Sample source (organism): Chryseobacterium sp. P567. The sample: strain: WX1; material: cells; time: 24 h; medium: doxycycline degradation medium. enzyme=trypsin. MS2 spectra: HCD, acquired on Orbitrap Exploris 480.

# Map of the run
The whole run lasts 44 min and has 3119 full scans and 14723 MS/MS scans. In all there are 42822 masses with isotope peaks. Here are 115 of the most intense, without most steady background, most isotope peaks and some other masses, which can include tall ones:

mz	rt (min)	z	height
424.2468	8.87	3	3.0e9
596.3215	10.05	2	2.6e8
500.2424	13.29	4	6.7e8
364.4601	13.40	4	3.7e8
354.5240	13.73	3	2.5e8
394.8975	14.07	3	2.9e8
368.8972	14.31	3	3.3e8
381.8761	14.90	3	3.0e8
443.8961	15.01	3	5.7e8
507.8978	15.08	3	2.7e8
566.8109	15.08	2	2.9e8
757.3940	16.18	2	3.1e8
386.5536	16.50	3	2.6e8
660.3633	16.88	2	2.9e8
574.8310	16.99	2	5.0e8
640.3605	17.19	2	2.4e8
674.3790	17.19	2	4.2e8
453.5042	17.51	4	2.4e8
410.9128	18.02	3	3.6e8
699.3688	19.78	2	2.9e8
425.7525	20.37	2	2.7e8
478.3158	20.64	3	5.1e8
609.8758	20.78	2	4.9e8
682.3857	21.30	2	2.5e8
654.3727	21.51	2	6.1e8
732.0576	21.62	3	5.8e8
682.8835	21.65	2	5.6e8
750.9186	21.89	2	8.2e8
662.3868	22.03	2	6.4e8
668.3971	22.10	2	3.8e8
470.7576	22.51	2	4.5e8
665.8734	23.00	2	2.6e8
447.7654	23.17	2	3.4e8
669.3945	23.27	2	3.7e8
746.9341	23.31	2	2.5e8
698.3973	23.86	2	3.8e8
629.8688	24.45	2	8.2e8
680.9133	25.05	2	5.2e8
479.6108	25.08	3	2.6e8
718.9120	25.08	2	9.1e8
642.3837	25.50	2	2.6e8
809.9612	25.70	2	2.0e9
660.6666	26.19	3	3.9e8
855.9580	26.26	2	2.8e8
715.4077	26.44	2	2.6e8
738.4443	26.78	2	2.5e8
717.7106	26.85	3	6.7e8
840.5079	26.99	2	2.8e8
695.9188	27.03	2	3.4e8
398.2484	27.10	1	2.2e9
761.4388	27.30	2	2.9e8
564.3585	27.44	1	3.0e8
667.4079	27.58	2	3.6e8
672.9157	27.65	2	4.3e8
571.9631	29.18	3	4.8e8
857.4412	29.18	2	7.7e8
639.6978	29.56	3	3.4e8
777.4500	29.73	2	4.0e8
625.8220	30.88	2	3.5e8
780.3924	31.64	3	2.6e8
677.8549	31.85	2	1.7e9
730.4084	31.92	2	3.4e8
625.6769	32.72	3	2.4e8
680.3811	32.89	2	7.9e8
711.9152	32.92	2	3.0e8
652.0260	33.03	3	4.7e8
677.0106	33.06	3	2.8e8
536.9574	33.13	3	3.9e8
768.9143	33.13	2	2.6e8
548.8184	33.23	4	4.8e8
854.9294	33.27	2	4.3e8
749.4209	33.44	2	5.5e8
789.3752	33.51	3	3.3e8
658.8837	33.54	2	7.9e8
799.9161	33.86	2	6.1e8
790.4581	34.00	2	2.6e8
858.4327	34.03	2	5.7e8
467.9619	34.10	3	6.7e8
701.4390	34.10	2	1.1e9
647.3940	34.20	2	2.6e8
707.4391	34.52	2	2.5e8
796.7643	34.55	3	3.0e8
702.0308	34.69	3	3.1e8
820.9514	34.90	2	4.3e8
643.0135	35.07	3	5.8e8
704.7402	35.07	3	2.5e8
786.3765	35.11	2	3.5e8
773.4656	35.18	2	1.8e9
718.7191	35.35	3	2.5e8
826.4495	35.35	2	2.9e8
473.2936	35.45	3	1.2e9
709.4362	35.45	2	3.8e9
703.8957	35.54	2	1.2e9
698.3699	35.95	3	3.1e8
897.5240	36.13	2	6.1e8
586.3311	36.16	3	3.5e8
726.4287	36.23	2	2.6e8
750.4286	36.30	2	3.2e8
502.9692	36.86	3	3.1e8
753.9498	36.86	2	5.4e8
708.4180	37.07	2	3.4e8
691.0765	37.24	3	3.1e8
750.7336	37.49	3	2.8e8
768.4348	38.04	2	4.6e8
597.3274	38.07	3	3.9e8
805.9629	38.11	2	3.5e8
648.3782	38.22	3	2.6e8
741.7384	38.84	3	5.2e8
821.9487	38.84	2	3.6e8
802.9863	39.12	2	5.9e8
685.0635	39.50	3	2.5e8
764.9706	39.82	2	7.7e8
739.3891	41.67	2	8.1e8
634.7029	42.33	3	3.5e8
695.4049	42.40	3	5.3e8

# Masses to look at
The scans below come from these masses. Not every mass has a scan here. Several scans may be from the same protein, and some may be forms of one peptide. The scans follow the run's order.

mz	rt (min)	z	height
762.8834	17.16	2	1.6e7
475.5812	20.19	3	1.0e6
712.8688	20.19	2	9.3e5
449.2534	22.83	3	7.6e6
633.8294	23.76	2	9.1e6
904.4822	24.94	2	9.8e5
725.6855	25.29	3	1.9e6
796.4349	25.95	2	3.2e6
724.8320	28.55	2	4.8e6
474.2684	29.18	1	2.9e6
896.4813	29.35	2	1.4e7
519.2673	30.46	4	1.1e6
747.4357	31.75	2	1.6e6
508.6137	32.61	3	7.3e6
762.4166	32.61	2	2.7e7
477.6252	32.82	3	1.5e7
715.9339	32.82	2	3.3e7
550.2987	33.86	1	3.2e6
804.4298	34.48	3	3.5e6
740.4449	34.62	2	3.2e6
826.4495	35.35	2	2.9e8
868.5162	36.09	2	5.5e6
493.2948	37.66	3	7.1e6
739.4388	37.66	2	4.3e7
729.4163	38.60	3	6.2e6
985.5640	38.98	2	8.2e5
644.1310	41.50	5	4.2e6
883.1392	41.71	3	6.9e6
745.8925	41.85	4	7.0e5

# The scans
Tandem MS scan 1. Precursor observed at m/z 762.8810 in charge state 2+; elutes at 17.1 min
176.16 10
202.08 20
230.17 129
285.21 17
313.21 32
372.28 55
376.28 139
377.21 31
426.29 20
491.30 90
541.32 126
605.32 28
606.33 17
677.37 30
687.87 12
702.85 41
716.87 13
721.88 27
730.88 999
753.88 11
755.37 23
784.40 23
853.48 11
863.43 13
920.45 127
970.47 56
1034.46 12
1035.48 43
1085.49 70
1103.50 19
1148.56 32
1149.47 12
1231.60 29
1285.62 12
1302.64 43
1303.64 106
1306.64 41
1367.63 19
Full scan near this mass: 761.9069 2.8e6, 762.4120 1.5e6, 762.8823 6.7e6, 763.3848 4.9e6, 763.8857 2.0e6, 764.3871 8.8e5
Annotation:
376.28,y1 +K[TMT6plex]
491.30,y2 +D
606.33,y3 +D
677.37,y4 +A
863.43,y6 +GE
920.45,y7 +G
1035.48,y8 +D
1148.56,y9 +I
377.21,b1 +[TMT6plex]-M[Oxidation]
605.32,b3 +ID
1034.46,b8
426.29,b2-CH4SO
541.32,b3-CH4SO
784.40,b6-CH4SO
970.47,b8-CH4SO
1085.49,b9-CH4SO
730.88,parent-CH4SO++
753.88,parent-H2O++
230.17,intact tag
Best match: [TMT6plex]-M[Oxidation]IDGGEADDK[TMT6plex]
ID confidence: near certain, 99%

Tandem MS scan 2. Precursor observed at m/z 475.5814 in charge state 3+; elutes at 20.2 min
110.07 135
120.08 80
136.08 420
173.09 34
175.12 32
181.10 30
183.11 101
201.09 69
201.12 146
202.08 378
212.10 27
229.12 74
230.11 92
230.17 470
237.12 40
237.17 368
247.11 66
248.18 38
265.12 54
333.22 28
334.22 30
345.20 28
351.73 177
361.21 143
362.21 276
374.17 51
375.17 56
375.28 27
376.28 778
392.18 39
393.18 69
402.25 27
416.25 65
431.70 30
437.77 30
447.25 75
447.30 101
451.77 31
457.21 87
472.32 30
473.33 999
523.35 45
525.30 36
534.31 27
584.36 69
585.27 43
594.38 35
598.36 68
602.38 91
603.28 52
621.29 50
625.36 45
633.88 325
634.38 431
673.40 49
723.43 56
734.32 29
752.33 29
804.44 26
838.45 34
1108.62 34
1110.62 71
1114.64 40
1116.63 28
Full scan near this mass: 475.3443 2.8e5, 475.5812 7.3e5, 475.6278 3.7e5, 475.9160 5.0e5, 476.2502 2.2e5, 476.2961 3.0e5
Annotation:
376.28,y1 +K[TMT6plex]
473.33,y2 +P
237.17,y2++
602.38,y3 +E
673.40,y4 +A
804.44,y5 +M
229.12,b2 +EV
392.18,b3 +Y
621.29,b5 +TQ
752.33,b6 +M
584.36,y3-H2O
374.17,b3-H2O
603.28,b5-H2O
734.32,b6-H2O
201.12,a2
173.09,int(AE-CO)
201.09,int(AE)
212.10,int(TQ-H2O)
230.11,int(TQ)
237.12,int(YT-CO)
247.11,int(YT-H2O)
265.12,int(YT)
375.17,int(YTQ-H2O)
393.18,int(YTQ)
136.08,immonium Y
230.17,intact tag
Best match: EVYTQMAEPK[TMT6plex]
ID confidence: near certain, 99%

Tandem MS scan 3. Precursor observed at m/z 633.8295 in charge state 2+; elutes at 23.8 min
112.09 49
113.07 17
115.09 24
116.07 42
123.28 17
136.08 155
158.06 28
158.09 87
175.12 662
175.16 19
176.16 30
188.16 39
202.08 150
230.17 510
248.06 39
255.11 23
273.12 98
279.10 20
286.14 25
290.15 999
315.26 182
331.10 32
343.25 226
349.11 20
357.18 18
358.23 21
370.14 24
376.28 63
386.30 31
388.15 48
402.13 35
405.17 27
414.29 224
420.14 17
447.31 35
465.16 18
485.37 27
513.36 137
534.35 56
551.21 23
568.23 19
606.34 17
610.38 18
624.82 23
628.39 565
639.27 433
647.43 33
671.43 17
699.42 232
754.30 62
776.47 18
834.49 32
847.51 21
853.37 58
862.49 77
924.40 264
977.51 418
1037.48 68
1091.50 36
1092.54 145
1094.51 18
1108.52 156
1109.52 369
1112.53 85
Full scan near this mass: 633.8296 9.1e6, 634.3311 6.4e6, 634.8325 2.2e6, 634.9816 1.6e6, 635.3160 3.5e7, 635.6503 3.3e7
Annotation:
175.12,y1 +R
290.15,y2 +D
405.17,y3 +D
568.23,y4 +Y
639.27,y5 +A
754.30,y6 +D
853.37,y7 +V
924.40,y8 +A
343.25,b1 +[TMT6plex]-I
414.29,b2 +A
513.36,b3 +V
628.39,b4 +D
699.42,b5 +A
862.49,b6 +Y
977.51,b7 +D
1092.54,b8 +D
158.09,y1-NH3
273.12,y2-NH3
388.15,y3-NH3
551.21,y4-NH3
610.38,b4-H2O
315.26,a1
386.30,a2
485.37,a3
671.43,a5
834.49,a6
624.82,parent-H2O++
279.10,int(YD)
286.14,int(AVD)
357.18,int(AVDA)
465.16,int(DAYD)
112.09,immonium R-NH3
136.08,immonium Y
230.17,intact tag
Best match: [TMT6plex]-IAVDAYDDR
ID confidence: near certain, 99%

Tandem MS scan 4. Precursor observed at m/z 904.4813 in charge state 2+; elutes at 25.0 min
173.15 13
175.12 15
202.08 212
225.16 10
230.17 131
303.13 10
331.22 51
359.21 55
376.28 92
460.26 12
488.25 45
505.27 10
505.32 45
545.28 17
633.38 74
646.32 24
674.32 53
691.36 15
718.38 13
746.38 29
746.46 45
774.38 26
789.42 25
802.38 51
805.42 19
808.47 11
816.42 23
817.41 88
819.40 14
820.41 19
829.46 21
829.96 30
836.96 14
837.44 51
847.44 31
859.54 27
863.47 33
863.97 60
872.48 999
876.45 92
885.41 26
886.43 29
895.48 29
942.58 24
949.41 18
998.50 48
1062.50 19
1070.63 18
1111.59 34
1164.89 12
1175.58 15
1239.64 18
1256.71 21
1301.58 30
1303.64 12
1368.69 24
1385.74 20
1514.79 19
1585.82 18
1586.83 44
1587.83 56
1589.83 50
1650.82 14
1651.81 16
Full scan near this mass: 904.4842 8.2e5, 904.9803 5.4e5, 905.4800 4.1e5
Annotation:
376.28,y1 +K[TMT6plex]
505.32,y2 +E
633.38,y3 +Q
746.46,y4 +I
859.54,y5 +L
359.21,b1 +[TMT6plex]-E
488.25,b2 +E
545.28,b3 +G
674.32,b4 +E
802.38,b5 +Q
949.41,b6 +M[Oxidation]
1062.50,b7 +L
1175.58,b8 +I
1303.64,b9 +Q
942.58,y6-CH4SO
1070.63,y7-CH4SO
1256.71,y9-CH4SO
1385.74,y10-CH4SO
885.41,b6-CH4SO
998.50,b7-CH4SO
1111.59,b8-CH4SO
1239.64,b9-CH4SO
1368.69,b10-CH4SO
331.22,a1
460.26,a2
646.32,a4
774.38,a5
872.48,parent-CH4SO++
895.48,parent-H2O++
230.17,intact tag
Best match: [TMT6plex]-EEGEQM[Oxidation]LIQEK[TMT6plex]
ID confidence: near certain, 99%

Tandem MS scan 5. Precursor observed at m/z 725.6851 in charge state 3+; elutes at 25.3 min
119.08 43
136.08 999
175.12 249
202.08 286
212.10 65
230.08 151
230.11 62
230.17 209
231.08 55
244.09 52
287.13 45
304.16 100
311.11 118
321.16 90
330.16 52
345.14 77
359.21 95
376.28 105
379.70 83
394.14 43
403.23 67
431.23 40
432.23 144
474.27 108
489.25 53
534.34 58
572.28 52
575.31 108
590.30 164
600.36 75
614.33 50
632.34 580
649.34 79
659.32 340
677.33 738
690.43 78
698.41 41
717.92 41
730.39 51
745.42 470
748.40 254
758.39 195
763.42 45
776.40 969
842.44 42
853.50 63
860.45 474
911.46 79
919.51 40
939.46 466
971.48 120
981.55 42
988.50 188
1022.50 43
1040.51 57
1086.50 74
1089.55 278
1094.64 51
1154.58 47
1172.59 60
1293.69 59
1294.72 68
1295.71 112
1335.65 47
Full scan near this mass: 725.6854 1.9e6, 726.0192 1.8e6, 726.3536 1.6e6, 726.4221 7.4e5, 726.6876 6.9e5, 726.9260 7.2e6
Annotation:
175.12,y1 +R
304.16,y2 +E
403.23,y3 +V
474.27,y4 +A
575.31,y5 +T
632.34,y6 +G
745.42,y7 +L
860.45,y8 +D
988.50,y9 +Q
1089.55,y10 +T
432.23,b2 +[TMT6plex]-SD
489.25,b3 +G
590.30,b4 +T
677.33,b5 +S
776.40,b6 +V
939.46,b7 +Y
1086.50,b8 +M[Oxidation]
287.13,y2-NH3
614.33,y6-H2O
842.44,y8-H2O
971.48,y9-NH3
1172.59,y11-CH4SO
1335.65,y12-CH4SO
572.28,b4-H2O
659.32,b5-H2O
758.39,b6-H2O
1022.50,b8-CH4SO
649.34,a5
748.40,a6
911.46,a7
212.10,int(TQ-H2O)
230.11,int(TQ)
244.09,int(QD)
311.11,int(YM[Oxidation])
345.14,int(TQD)
136.08,immonium Y
230.17,intact tag
Best match: [TMT6plex]-SDGTSVYM[Oxidation]TQDLGTAVER
ID confidence: near certain, 99%

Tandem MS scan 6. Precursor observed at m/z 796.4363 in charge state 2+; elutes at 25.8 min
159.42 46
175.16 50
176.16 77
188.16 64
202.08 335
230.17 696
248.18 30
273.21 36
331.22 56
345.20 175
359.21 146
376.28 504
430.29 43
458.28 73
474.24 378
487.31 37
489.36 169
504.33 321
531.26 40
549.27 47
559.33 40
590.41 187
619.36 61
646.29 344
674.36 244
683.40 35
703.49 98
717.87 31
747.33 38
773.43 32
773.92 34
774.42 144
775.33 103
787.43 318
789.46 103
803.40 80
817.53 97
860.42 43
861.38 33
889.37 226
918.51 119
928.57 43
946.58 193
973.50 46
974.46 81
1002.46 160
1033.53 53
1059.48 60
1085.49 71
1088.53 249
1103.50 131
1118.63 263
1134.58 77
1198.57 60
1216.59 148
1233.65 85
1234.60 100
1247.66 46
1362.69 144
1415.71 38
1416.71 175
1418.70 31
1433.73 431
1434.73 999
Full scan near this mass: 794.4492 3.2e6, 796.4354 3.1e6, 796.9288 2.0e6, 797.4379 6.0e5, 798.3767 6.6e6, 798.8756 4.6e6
Annotation:
376.28,y1 +K[TMT6plex]
504.33,y2 +Q
619.36,y3 +D
789.46,y5 +GL
918.51,y6 +E
1033.53,y7 +D
1134.58,y8 +T
1247.66,y9 +L
345.20,b1 +[TMT6plex]-D
458.28,b2 +L
559.33,b3 +T
674.36,b4 +D
803.40,b5 +E
860.42,b6 +G
973.50,b7 +L
1088.53,b8 +D
1216.59,b9 +Q
487.31,y2-NH3
1198.57,b9-H2O
430.29,a2
787.43,parent-H2O++
230.17,intact tag
Best match: [TMT6plex]-DLTDEGLDQK[TMT6plex]
ID confidence: near certain, 99%

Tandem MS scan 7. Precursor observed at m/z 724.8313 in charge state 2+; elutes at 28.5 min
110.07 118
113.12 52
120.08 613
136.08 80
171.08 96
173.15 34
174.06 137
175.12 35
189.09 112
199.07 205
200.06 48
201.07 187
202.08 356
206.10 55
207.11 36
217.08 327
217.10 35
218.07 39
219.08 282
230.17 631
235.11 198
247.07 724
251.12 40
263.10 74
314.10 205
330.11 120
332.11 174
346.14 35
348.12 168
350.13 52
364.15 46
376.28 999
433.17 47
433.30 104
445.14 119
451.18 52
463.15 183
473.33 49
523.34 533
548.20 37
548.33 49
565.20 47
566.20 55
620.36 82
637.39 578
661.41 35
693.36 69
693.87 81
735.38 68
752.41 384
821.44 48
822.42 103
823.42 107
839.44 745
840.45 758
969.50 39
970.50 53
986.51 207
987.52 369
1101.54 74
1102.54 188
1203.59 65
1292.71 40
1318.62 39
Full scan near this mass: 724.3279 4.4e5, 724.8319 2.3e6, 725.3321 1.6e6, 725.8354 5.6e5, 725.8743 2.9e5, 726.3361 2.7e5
Annotation:
376.28,y1 +K[TMT6plex]
523.34,y2 +F
637.39,y3 +N
752.41,y4 +D
839.44,y5 +S
986.51,y6 +F
1101.54,y7 +D
247.07,b2 +MD
348.12,b3 +T
463.15,b4 +D
620.36,y3-NH3
735.38,y4-NH3
821.44,y5-H2O
822.42,y5-NH3
330.11,b3-H2O
445.14,b4-H2O
219.08,a2
189.09,int(DT-CO)
199.07,int(DT-H2O)
207.11,int(FS-CO)
217.08,int(DT)
217.10,int(FS-H2O)
235.11,int(FS)
263.10,int(DF)
314.10,int(DTD-H2O)
332.11,int(DTD)
346.14,int(TDF-H2O)
350.13,int(DFS)
364.15,int(TDF)
451.18,int(TDFS)
120.08,immonium F
230.17,intact tag
823.42,y5-NH3 isotope
840.45,y5 isotope
Best match: MDTDFSDNFK[TMT6plex]
ID confidence: near certain, 99%

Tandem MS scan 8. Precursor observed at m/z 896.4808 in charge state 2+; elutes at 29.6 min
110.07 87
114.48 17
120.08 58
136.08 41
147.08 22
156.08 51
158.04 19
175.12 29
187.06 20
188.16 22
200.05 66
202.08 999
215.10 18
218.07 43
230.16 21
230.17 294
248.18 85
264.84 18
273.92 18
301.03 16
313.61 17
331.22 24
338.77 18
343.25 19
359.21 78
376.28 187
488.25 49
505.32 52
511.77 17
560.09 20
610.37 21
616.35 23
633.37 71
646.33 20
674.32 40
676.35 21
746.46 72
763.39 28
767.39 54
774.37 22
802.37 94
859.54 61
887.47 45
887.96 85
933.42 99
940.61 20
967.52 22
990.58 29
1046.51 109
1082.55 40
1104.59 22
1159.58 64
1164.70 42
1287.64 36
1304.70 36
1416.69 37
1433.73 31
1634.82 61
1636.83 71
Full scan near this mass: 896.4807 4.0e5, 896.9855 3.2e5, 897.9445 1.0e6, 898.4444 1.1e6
Compared with scan 4, the neutral mass is about 16.00 Da lighter. Recurring here: scan 4's b2, b4, b5, y1, y2, y3, y4 and y5. Moved by the same mass: scan 4's b6 to 933.42, b7 to 1046.51, b8 to 1159.58, b9 to 1287.64.
Annotation:
376.28,y1 +K[TMT6plex]
505.32,y2 +E
633.37,y3 +Q
746.46,y4 +I
859.54,y5 +L
990.58,y6 +M
1304.70,y9 +GEQ
1433.73,y10 +E
359.21,b1 +[TMT6plex]-E
488.25,b2 +E
674.32,b4 +GE
802.37,b5 +Q
933.42,b6 +M
1046.51,b7 +L
1159.58,b8 +I
1287.64,b9 +Q
1416.69,b10 +E
616.35,y3-NH3
331.22,a1
646.33,a4
887.47,parent-H2O++
887.96,parent-NH3++
230.17,intact tag
Best match: [TMT6plex]-EEGEQMLIQEK[TMT6plex]
ID confidence: near certain, 99%

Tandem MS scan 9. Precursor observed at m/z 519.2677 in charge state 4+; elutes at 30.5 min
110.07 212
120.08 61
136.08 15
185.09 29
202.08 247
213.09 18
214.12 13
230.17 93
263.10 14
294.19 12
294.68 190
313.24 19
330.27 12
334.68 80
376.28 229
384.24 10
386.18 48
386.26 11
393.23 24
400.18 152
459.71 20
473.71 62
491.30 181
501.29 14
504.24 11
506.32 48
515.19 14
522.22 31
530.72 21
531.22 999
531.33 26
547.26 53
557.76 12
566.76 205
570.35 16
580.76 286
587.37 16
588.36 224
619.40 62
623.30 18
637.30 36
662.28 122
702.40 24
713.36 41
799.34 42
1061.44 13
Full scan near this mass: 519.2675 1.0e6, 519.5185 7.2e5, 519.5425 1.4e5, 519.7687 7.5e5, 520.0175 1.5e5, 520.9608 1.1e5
Annotation:
376.28,y1 +K[TMT6plex]
491.30,y2 +D
588.36,y3 +P
294.68,y3++
702.40,y4 +N
547.26,b3 +[TMT6plex]-DSD
662.28,b4 +D
799.34,b5 +H
400.18,b5++
473.71,b6++ +F
1061.44,b7 +D
531.22,b7++
580.76,b8++ +V
637.30,b9++ +I
570.35,y3-H2O
522.22,b7-H2O++
185.09,int(PD-CO)
213.09,int(PD)
214.12,int(VN)
263.10,int(FD)
515.19,int(DDHF)
110.07,immonium H
120.08,immonium F
230.17,intact tag
Best match: [TMT6plex]-DSDDHFDVIVNPDK[TMT6plex]
ID confidence: near certain, 99%

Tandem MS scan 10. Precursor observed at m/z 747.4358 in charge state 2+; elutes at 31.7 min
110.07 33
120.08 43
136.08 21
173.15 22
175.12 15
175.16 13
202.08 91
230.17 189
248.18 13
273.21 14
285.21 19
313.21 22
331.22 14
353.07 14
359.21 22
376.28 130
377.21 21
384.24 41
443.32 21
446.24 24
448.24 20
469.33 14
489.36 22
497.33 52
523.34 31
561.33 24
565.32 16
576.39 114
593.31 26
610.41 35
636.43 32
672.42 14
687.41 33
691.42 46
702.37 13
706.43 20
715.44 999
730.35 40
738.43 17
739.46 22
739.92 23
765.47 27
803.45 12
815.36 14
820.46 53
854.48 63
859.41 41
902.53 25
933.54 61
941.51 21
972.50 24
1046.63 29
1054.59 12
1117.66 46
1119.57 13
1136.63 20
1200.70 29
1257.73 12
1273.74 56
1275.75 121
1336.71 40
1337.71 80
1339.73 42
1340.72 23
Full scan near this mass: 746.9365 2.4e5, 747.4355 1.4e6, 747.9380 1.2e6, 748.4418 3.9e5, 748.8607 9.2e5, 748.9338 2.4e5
Annotation:
376.28,y1 +K[TMT6plex]
489.36,y2 +L
576.39,y3 +S
691.42,y4 +D
820.46,y5 +E
933.54,y6 +I
1046.63,y7 +I
1117.66,y8 +A
377.21,b1 +[TMT6plex]-M[Oxidation]
448.24,b2 +A
561.33,b3 +I
803.45,b5 +IE
384.24,b2-CH4SO
497.33,b3-CH4SO
610.41,b4-CH4SO
739.46,b5-CH4SO
854.48,b6-CH4SO
941.51,b7-CH4SO
1054.59,b8-CH4SO
715.44,parent-CH4SO++
738.43,parent-H2O++
230.17,intact tag
Best match: [TMT6plex]-M[Oxidation]AIIEDSLK[TMT6plex]
ID confidence: near certain, 99%

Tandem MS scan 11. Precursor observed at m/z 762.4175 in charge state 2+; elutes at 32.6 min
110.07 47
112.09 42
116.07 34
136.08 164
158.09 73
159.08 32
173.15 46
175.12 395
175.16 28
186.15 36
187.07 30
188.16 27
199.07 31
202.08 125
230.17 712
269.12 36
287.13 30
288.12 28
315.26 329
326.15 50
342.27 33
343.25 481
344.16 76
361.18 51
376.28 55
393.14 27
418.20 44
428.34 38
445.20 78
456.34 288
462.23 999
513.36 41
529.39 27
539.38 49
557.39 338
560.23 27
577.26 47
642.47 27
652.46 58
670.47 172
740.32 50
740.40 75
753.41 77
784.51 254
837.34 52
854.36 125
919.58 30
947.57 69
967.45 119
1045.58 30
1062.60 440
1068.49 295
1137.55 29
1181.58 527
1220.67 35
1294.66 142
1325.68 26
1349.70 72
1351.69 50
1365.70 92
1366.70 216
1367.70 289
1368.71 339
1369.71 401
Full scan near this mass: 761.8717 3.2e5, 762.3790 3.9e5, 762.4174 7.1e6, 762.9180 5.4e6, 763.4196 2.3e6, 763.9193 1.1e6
Annotation:
175.12,y1 +R
361.18,y3 +GE
462.23,y4 +T
577.26,y5 +D
740.32,y6 +Y
854.36,y7 +N
967.45,y8 +I
1068.49,y9 +T
1181.58,y10 +L
343.25,b1 +[TMT6plex]-I
456.34,b2 +L
557.39,b3 +T
670.47,b4 +I
784.51,b5 +N
947.57,b6 +Y
1062.60,b7 +D
1220.67,b9 +TG
158.09,y1-NH3
287.13,y2-NH3
344.16,y3-NH3
445.20,y4-NH3
560.23,y5-NH3
837.34,y7-NH3
539.38,b3-H2O
652.46,b4-H2O
1045.58,b7-NH3
315.26,a1
428.34,a2
529.39,a3
642.47,a4
919.58,a6
753.41,parent-H2O++
159.08,int(TG)
187.07,int(GE)
288.12,int(TGE)
393.14,int(NYD)
112.09,immonium R-NH3
136.08,immonium Y
230.17,intact tag
Best match: [TMT6plex]-ILTINYDTGER
ID confidence: near certain, 99%

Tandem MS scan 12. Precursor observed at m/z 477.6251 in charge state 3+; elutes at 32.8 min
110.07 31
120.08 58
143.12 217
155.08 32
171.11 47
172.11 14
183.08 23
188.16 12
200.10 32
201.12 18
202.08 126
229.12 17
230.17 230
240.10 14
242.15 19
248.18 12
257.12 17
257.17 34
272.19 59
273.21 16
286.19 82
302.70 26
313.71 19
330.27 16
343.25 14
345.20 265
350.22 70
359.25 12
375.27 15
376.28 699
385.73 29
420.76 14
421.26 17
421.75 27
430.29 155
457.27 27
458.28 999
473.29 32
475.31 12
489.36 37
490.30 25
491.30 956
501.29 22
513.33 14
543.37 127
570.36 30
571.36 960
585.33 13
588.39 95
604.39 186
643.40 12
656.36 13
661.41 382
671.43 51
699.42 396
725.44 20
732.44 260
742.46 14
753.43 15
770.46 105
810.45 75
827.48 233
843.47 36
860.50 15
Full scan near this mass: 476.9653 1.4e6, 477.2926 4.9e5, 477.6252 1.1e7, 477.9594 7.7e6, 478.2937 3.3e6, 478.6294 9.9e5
Annotation:
376.28,y1 +K[TMT6plex]
491.30,y2 +D
604.39,y3 +L
302.70,y3++
661.41,y4 +G
732.44,y5 +A
860.50,y6 +Q
345.20,b1 +[TMT6plex]-D
458.28,b2 +L
571.36,b3 +I
699.42,b4 +Q
770.46,b5 +A
827.48,b6 +G
359.25,y1-NH3
473.29,y2-H2O
643.40,y4-H2O
843.47,y6-NH3
421.75,y6-H2O++
753.43,b5-NH3
810.45,b6-NH3
430.29,a2
543.37,a3
671.43,a4
742.46,a5
143.12,int(GL-CO)
171.11,int(GL)
172.11,int(QA-CO)
200.10,int(QA)
201.12,int(LD-CO)
229.12,int(LD)
242.15,int(IQ)
257.12,int(QAG)
230.17,intact tag
Best match: [TMT6plex]-DLIQAGLDK[TMT6plex]
ID confidence: near certain, 99%

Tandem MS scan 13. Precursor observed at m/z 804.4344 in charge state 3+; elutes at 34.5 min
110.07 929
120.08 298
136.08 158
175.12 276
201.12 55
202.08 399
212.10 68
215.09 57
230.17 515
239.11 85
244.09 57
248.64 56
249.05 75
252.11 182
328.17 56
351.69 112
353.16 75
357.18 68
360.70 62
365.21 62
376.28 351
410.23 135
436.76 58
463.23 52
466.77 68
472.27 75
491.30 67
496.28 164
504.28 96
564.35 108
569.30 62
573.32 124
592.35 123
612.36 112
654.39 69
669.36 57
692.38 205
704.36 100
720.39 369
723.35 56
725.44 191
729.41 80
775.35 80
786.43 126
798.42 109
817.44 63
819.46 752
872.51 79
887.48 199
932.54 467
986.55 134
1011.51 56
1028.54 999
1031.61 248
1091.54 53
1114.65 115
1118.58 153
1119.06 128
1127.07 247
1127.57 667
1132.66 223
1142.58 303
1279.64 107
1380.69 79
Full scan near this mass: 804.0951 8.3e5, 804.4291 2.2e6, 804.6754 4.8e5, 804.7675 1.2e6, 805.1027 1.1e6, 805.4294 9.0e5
Annotation:
175.12,y1 +R
504.28,y4 +ITD
704.36,y6 +AE
817.44,y7 +L
1028.54,y9 +PN
1142.58,y10 +N
1279.64,y11 +H
1380.69,y12 +T
472.27,b2 +[TMT6plex]-NQ
573.32,b3 +T
720.39,b4 +F
819.46,b5 +V
932.54,b6 +I
1031.61,b7 +V
1132.66,b8 +T
692.38,b10++ +HN
1011.51,y9-NH3
1114.65,b8-H2O
798.42,parent-H2O+++
201.12,int(VT)
212.10,int(NP)
239.11,int(TH)
252.11,int(HN)
353.16,int(THN)
110.07,immonium H
120.08,immonium F
230.17,intact tag
Best match: [TMT6plex]-NQTFVIVTHNPNLAEITDR
ID confidence: near certain, 99%

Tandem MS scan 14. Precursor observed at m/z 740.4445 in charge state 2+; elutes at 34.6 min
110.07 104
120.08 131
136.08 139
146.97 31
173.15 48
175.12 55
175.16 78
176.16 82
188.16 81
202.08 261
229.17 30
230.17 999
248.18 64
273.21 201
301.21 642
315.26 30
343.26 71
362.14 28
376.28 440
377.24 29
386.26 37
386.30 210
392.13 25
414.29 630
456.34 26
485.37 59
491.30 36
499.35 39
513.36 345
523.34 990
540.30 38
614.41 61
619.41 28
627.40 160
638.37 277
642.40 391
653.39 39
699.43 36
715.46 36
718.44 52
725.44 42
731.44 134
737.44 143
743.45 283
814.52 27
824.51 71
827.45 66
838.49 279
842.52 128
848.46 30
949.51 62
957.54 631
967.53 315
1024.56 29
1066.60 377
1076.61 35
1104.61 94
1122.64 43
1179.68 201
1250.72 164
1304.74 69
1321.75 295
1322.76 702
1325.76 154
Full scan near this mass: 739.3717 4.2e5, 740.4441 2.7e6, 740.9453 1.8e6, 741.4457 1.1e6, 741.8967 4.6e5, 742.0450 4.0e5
Annotation:
376.28,y1 +K[TMT6plex]
523.34,y2 +F
638.37,y3 +D
737.44,y4 +V
838.49,y5 +T
967.53,y6 +E
1066.60,y7 +V
1179.68,y8 +I
301.21,b1 +[TMT6plex]-A
414.29,b2 +I
513.36,b3 +V
642.40,b4 +E
743.45,b5 +T
842.52,b6 +V
957.54,b7 +D
1104.61,b8 +F
949.51,y6-H2O
725.44,b5-H2O
824.51,b6-H2O
273.21,a1
386.30,a2
485.37,a3
614.41,a4
715.46,a5
814.52,a6
731.44,parent-H2O++
120.08,immonium F
230.17,intact tag
Best match: [TMT6plex]-AIVETVDFK[TMT6plex]
ID confidence: near certain, 99%

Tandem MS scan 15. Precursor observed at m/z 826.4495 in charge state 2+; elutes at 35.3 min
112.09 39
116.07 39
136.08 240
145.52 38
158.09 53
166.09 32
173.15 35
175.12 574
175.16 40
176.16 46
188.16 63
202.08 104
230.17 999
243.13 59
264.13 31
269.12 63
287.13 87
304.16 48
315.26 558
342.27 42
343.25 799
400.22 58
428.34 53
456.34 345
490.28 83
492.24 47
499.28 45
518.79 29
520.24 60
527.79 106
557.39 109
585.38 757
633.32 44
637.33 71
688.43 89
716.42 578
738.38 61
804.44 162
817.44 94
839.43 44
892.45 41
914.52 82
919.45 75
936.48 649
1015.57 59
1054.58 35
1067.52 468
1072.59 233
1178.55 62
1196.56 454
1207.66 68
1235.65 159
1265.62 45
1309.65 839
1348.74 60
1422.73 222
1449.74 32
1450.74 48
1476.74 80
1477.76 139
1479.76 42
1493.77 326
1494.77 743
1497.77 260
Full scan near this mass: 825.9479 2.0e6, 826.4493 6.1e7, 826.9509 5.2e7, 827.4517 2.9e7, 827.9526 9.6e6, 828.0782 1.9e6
Annotation:
175.12,y1 +R
304.16,y2 +E
637.33,y5 +GYI
738.38,y6 +T
839.43,y7 +T
936.48,y8 +P
1067.52,y9 +M
1196.56,y10 +E
1309.65,y11 +I
343.25,b1 +[TMT6plex]-I
456.34,b2 +I
585.38,b3 +E
716.42,b4 +M
914.52,b6 +PT
1015.57,b7 +T
1072.59,b8 +G
1235.65,b9 +Y
1348.74,b10 +I
158.09,y1-NH3
287.13,y2-NH3
400.22,y3-NH3
919.45,y8-NH3
1178.55,y10-H2O
1054.58,b8-H2O
315.26,a1
428.34,a2
557.39,a3
688.43,a4
1207.66,a9
817.44,parent-H2O++
243.13,int(IE)
520.24,int(PTTGY)
633.32,int(PTTGYI)
112.09,immonium R-NH3
136.08,immonium Y
230.17,intact tag
Best match: [TMT6plex]-IIEMPTTGYIER
ID confidence: near certain, 99%

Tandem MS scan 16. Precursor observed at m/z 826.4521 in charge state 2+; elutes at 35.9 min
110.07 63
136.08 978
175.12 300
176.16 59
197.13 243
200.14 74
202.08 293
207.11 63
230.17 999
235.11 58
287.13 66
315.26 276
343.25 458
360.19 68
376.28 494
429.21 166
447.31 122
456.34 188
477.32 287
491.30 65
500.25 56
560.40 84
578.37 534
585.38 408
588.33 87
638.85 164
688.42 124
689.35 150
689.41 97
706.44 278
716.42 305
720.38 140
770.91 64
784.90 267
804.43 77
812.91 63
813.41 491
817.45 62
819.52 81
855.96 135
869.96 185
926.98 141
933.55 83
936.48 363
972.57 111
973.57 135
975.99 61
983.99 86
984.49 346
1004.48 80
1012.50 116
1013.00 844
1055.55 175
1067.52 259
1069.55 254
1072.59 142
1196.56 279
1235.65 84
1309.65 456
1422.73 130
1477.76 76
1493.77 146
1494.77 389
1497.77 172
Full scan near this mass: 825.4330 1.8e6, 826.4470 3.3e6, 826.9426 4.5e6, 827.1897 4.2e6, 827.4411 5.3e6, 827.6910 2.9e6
Same precursor as scan 15. Shared peaks include that scan's b4, b8, b9, y1, y8, y9, y10 and y11.
Annotation:
175.12,y1 +R
936.48,y8
1067.52,y9 +M
1196.56,y10 +E
1309.65,y11 +I
343.25,b1 +[TMT6plex]-I
456.34,b2 +I
585.38,b3 +E
716.42,b4 +M
1072.59,b8
1235.65,b9 +Y
287.13,y2-NH3
315.26,a1
817.45,parent-H2O++
136.08,immonium Y
230.17,intact tag
Best match: [TMT6plex]-IIEMPTTGYIER
ID confidence: near certain, 99%

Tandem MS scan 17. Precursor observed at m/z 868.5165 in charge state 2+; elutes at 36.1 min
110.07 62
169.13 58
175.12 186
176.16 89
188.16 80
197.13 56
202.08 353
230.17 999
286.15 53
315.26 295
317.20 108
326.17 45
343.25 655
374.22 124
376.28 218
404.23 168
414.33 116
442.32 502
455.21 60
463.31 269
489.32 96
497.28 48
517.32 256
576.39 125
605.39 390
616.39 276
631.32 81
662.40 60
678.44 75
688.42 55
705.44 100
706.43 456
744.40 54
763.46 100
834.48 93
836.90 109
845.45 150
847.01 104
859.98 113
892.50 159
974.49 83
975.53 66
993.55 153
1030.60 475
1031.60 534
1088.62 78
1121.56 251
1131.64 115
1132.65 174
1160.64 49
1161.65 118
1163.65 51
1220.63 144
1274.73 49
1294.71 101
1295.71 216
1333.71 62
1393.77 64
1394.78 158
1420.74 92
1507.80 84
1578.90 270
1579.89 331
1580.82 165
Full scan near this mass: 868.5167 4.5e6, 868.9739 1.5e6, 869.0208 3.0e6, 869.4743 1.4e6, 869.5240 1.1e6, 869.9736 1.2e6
Annotation:
376.28,y1 +K[TMT6plex]
463.31,y2 +S
576.39,y3 +I
705.44,y4 +E
834.48,y5 +E
1030.60,y7 +PV
1131.64,y8 +T
1294.71,y9 +Y
1393.77,y10 +V
343.25,b1 +[TMT6plex]-L
442.32,b2 +V
605.39,b3 +Y
706.43,b4 +T
1031.60,b7 +PVE
1160.64,b8 +E
688.42,b4-H2O
315.26,a1
414.33,a2
678.44,a4
1132.65,a8
169.13,int(PV-CO)
197.13,int(PV)
326.17,int(PVE)
455.21,int(PVEE)
230.17,intact tag
Best match: [TMT6plex]-LVYTPVEEISK[TMT6plex]
ID confidence: near certain, 99%

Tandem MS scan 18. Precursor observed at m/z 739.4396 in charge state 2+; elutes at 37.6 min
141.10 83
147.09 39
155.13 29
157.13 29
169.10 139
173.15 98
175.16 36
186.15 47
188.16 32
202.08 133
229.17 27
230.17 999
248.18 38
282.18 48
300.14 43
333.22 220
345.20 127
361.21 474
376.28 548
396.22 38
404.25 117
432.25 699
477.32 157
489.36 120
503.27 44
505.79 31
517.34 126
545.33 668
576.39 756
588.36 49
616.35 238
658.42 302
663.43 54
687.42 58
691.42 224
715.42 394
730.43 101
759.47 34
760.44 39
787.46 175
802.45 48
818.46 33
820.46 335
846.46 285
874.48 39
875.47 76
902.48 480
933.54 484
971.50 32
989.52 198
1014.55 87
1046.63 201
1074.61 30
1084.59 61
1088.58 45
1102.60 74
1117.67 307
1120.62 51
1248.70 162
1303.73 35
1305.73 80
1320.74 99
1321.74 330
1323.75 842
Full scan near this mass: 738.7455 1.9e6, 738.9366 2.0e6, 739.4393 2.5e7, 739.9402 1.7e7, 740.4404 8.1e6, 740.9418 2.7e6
Relative to scan 10, this peptide measures about 15.99 Da lighter. Shared peaks include scan 10's y1, y2, y3, y4, y5, y6, y7 and y8. Moved by the same mass: that scan's b1 to 361.21, b2 to 432.25, b3 to 545.33, b5 to 787.46.
Annotation:
376.28,y1 +K[TMT6plex]
489.36,y2 +L
576.39,y3 +S
691.42,y4 +D
820.46,y5 +E
933.54,y6 +I
1046.63,y7 +I
1117.67,y8 +A
361.21,b1 +[TMT6plex]-M
432.25,b2 +A
545.33,b3 +I
658.42,b4 +I
787.46,b5 +E
902.48,b6 +D
989.52,b7 +S
1102.60,b8 +L
802.45,y5-H2O
971.50,b7-H2O
1084.59,b8-H2O
333.22,a1
404.25,a2
517.34,a3
759.47,a5
874.48,a6
1074.61,a8
730.43,parent-H2O++
230.17,intact tag
Best match: [TMT6plex]-MAIIEDSLK[TMT6plex]
ID confidence: near certain, 99%

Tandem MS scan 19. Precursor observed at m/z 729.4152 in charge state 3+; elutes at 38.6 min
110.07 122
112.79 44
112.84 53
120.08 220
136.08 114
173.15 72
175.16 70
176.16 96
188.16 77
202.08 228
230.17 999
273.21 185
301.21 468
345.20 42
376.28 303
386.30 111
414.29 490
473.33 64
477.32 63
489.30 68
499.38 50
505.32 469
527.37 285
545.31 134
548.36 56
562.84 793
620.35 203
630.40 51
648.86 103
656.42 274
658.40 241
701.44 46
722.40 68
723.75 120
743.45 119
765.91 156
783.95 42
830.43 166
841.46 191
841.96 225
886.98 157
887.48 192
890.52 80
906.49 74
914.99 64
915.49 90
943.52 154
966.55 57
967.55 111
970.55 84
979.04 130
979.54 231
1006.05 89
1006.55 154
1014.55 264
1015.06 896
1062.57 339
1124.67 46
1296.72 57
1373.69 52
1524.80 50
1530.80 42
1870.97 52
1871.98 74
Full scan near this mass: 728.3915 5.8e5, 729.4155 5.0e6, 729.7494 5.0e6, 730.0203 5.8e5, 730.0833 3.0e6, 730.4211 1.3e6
Annotation:
376.28,y1 +K[TMT6plex]
505.32,y2 +E
620.35,y3 +D
489.30,y4++ +K[TMT6plex]
1124.67,y5 +F
562.84,y5++
1296.72,y7 +GD
648.86,y7++
722.40,y8++ +F
765.91,y9++ +S
830.43,y10++ +E
886.98,y11++ +I
943.52,y12++ +L
301.21,b1 +[TMT6plex]-A
414.29,b2 +L
527.37,b3 +I
656.42,b4 +E
743.45,b5 +S
890.52,b6 +F
1062.57,b8 +GD
783.95,b10++ +FK[TMT6plex]
841.46,b11++ +D
273.21,a1
386.30,a2
499.38,a3
723.75,parent-NH3+++
120.08,immonium F
230.17,intact tag
841.96,b11++ isotope
887.48,y11++ isotope
Best match: [TMT6plex]-ALIESFGDFK[TMT6plex]DEK[TMT6plex]
ID confidence: near certain, 99%

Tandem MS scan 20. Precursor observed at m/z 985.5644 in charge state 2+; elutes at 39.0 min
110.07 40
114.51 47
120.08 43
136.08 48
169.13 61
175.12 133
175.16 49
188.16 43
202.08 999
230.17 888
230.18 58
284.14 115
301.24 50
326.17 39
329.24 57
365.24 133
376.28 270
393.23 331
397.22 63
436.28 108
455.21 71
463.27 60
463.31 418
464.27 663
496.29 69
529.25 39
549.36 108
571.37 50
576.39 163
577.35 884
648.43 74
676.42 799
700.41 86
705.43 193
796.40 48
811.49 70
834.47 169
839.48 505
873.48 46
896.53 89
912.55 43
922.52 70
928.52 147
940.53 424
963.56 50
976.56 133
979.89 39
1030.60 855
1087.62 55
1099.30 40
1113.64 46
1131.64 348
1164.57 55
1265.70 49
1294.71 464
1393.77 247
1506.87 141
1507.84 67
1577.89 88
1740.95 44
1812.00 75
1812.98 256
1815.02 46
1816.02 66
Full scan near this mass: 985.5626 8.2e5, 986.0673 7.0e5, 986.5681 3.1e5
Compared with scan 17, the neutral mass is about 234.10 Da heavier. Shared peaks include scan 17's y2, y3, y4, y5, y7, y8, y9 and y10. Moved by the same mass: scan 17's b1 to 577.35 (b3 here), b2 to 676.42 (b4 here), b3 to 839.48 (b5 here), b4 to 940.53 (b6 here), b7 to 1265.70 (b9 here).
Annotation:
376.28,y1 +K[TMT6plex]
463.31,y2 +S
576.39,y3 +I
705.43,y4 +E
834.47,y5 +E
1030.60,y7 +PV
1131.64,y8 +T
1294.71,y9 +Y
1393.77,y10 +V
1506.87,y11 +L
1577.89,y12 +A
393.23,b1 +[TMT6plex]-Y
464.27,b2 +A
577.35,b3 +L
676.42,b4 +V
839.48,b5 +Y
940.53,b6 +T
1265.70,b9 +PVE
1507.84,b11 +EI
1113.64,y8-H2O
922.52,b6-H2O
365.24,a1
436.28,a2
549.36,a3
648.43,a4
811.49,a5
976.56,parent-H2O++
326.17,int(PVE)
455.21,int(PVEE)
136.08,immonium Y
230.17,intact tag
Best match: [TMT6plex]-YALVYTPVEEISK[TMT6plex]
ID confidence: near certain, 99%

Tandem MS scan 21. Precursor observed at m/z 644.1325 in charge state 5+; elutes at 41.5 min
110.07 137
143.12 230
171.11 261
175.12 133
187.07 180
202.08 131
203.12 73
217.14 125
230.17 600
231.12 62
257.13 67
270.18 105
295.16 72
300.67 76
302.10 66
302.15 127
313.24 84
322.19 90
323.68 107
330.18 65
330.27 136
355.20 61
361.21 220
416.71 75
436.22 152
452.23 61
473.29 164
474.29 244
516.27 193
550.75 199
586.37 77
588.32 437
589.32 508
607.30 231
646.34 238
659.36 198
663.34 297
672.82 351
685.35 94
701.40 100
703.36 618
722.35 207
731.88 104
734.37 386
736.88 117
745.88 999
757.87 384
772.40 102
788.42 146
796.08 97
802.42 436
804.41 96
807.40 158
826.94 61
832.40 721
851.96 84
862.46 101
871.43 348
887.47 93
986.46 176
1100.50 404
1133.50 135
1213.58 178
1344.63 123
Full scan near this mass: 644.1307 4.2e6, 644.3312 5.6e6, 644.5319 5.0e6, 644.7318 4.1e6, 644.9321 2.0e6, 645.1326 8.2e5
Annotation:
175.12,y1 +R
322.19,y2 +F
516.27,y4 +GH
663.34,y5 +F
734.37,y6 +A
871.43,y7 +H
436.22,y7++
986.46,y8 +D
1100.50,y9 +N
550.75,y9++
1213.58,y10 +I
607.30,y10++
1344.63,y11 +M
672.82,y11++
722.35,y12++ +V
757.87,y13++ +A
807.40,y14++ +V
361.21,b1 +[TMT6plex]-M
474.29,b2 +I
589.32,b3 +D
646.34,b4 +G
703.36,b5 +G
832.40,b6 +E
1133.50,b9 +ADD
745.88,b10++ +K[TMT6plex]
802.42,b11++ +I
851.96,b12++ +V
887.47,b13++ +A
685.35,b5-H2O
736.88,b10-H2O++
804.41,a6
143.12,int(VA-CO)
171.11,int(VA)
187.07,int(GE)
203.12,int(VM-CO)
231.12,int(VM)
270.18,int(VAV)
302.10,int(ADD)
302.15,int(AVM)
473.29,int(DK[TMT6plex])
586.37,int(DK[TMT6plex]I)
588.32,int(DDK[TMT6plex])
659.36,int(ADDK[TMT6plex])
701.40,int(DDK[TMT6plex]I)
110.07,immonium H
230.17,intact tag
Best match: [TMT6plex]-MIDGGEADDK[TMT6plex]IVAVMINDHAFGHFR
ID confidence: near certain, 99%

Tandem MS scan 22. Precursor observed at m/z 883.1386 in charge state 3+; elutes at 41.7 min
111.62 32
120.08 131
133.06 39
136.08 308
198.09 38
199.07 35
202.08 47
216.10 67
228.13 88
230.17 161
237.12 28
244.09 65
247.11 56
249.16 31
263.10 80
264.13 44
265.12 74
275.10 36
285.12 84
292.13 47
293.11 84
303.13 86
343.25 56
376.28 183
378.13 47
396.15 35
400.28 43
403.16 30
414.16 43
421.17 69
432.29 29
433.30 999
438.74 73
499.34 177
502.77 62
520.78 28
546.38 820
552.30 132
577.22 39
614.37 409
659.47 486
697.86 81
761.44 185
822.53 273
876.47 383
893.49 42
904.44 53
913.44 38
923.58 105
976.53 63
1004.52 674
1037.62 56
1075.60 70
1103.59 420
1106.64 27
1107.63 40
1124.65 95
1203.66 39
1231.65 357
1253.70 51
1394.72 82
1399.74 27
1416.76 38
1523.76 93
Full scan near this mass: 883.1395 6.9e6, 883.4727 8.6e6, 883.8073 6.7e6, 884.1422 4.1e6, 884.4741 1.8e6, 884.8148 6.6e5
Annotation:
376.28,y1 +K[TMT6plex]
433.30,y2 +G
546.38,y3 +L
659.47,y4 +I
822.53,y5 +Y
923.58,y6 +T
1037.62,y7 +N
1124.65,y8 +S
1253.70,y9 +E
1416.76,y10 +Y
343.25,b1 +[TMT6plex]-L
400.28,b2 +G
499.34,b3 +V
614.37,b4 +D
761.44,b5 +F
876.47,b6 +D
1004.52,b7 +Q
1103.59,b8 +V
1231.65,b9 +Q
1394.72,b10 +Y
1523.76,b11 +E
1106.64,y8-H2O
1107.63,y8-NH3
1399.74,y10-NH3
976.53,a7
1075.60,a8
1203.66,a9
198.09,int(NT-H2O)
216.10,int(NT)
228.13,int(QV)
237.12,int(TY-CO)
244.09,int(DQ)
247.11,int(TY-H2O)
263.10,int(DF)
264.13,int(QY-CO)
265.12,int(TY)
275.10,int(YE-H2O)
285.12,int(SNT-H2O)
292.13,int(QY)
293.11,int(YE)
303.13,int(SNT)
378.13,int(DFD)
403.16,int(QYE-H2O)
421.17,int(QYE)
120.08,immonium F
136.08,immonium Y
230.17,intact tag
Best match: [TMT6plex]-LGVDFDQVQYESNTYILGK[TMT6plex]
ID confidence: likely, 65%
Alternatives: [TMT6plex]-LGVDFDQVQYESNTYLLGK[TMT6plex], long shot, 35%
Leucine and isoleucine cannot be told apart here.

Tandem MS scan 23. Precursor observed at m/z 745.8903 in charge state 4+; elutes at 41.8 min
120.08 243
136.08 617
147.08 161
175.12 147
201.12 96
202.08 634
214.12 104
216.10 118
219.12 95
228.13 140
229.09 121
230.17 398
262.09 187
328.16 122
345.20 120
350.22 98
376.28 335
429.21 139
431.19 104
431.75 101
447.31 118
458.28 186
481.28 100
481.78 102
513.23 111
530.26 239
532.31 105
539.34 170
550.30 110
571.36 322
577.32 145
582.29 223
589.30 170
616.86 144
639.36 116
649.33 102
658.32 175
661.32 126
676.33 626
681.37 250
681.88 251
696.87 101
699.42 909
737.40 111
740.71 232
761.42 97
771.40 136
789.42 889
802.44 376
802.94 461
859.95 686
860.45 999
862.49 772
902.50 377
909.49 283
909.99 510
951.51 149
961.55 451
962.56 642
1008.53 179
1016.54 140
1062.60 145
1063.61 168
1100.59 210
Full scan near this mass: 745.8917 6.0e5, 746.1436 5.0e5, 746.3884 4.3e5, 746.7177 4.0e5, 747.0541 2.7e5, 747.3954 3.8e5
Annotation:
175.12,y1 +R
616.86,y8++
681.37,y9++ +E
802.44,y11++ +LE
859.95,y12++ +D
909.49,y13++ +V
589.30,b3 +[TMT6plex]-ETE
676.33,b4 +S
789.42,b5 +L
902.50,b6 +L
1016.54,b7 +N
658.32,b4-H2O
771.40,b5-H2O
761.42,a5
230.17,intact tag
681.88,y9++ isotope
802.94,y11++ isotope
860.45,y12++ isotope
909.99,y13++ isotope
Best match: [TMT6plex]-ETESLLNM[Oxidation]VDLEEETIEEVK[TMT6plex]R
ID confidence: near certain, 99%

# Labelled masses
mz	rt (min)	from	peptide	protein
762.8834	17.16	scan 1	[TMT6plex]-M[Oxidation]IDGGEADDK[TMT6plex]	inorganic diphosphatase (A0AAD1DUA9)
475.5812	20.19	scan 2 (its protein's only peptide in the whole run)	EVYTQMAEPK[TMT6plex]	nuoB (rests on one peptide)
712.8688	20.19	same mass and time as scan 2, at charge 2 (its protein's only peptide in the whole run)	EVYTQMAEPK[TMT6plex]	nuoB (rests on one peptide)
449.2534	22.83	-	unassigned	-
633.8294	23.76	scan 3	[TMT6plex]-IAVDAYDDR	nusA
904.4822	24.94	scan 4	[TMT6plex]-EEGEQM[Oxidation]LIQEK[TMT6plex]	Polyphosphate kinase 2 family protein (A0A411DJS9)
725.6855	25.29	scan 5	[TMT6plex]-SDGTSVYM[Oxidation]TQDLGTAVER	argS
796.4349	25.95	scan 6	[TMT6plex]-DLTDEGLDQK[TMT6plex]	argS
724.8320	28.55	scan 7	MDTDFSDNFK[TMT6plex]	Polyphosphate kinase 2 family protein (A0A411DJS9)
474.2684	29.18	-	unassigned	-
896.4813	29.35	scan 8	[TMT6plex]-EEGEQMLIQEK[TMT6plex]	Polyphosphate kinase 2 family protein (A0A411DJS9)
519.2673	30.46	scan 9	[TMT6plex]-DSDDHFDVIVNPDK[TMT6plex]	nusA
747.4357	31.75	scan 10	[TMT6plex]-M[Oxidation]AIIEDSLK[TMT6plex]	nusA
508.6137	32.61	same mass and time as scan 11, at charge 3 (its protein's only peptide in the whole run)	[TMT6plex]-ILTINYDTGER	cysK (rests on one peptide)
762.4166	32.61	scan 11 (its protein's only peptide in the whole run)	[TMT6plex]-ILTINYDTGER	cysK (rests on one peptide)
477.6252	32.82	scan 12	[TMT6plex]-DLIQAGLDK[TMT6plex]	argS
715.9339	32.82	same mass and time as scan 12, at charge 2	[TMT6plex]-DLIQAGLDK[TMT6plex]	argS
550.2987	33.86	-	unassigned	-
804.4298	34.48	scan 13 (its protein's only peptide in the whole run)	[TMT6plex]-NQTFVIVTHNPNLAEITDR	ABC transporter ATP-binding protein (A0AAD0YSW1) (rests on one peptide)
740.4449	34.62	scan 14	[TMT6plex]-AIVETVDFK[TMT6plex]	nusA
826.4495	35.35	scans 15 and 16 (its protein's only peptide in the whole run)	[TMT6plex]-IIEMPTTGYIER	Thioredoxin (A0A411DMS5) (rests on one peptide)
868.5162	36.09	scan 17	[TMT6plex]-LVYTPVEEISK[TMT6plex]	nusA
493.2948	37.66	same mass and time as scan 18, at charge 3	[TMT6plex]-MAIIEDSLK[TMT6plex]	nusA
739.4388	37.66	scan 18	[TMT6plex]-MAIIEDSLK[TMT6plex]	nusA
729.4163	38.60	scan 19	[TMT6plex]-ALIESFGDFK[TMT6plex]DEK[TMT6plex]	nusA
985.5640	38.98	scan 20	[TMT6plex]-YALVYTPVEEISK[TMT6plex]	nusA
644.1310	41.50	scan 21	[TMT6plex]-MIDGGEADDK[TMT6plex]IVAVMINDHAFGHFR	inorganic diphosphatase (A0AAD1DUA9)
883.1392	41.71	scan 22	[TMT6plex]-LGVDFDQVQYESNTYILGK[TMT6plex] (I or L uncertain)	a variant or close relative of argS
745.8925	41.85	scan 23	[TMT6plex]-ETESLLNM[Oxidation]VDLEEETIEEVK[TMT6plex]R	nusA

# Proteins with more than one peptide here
- Scans 1 and 21: 2 peptides of inorganic diphosphatase (EG352_02005, A0AAD1DUA9, Chryseobacterium indologenes). These scans cover residues 121-145 of its 203 residues.
- Scans 3, 9, 10, 14, 17, 18, 19, 20 and 23: 8 peptides of Transcription termination/antitermination protein NusA (nusA, A0A1Z3W725, Chryseobacterium indologenes). These scans cover residues 5-17, 25-33, 41-54, 184-192, 239-247, 307-319 and 383-403 of its 411 residues.
- Scans 4, 7 and 8: 2 peptides of Polyphosphate kinase 2 family protein (EU348_05230, A0A411DJS9, Chryseobacterium indologenes). These scans cover residues 1-10 and 31-41 of its 289 residues.
- Scans 5, 6, 12 and 22: 4 peptides of Arginine--tRNA ligase (argS, A0A411DKF6, Chryseobacterium indologenes) or of its close relatives.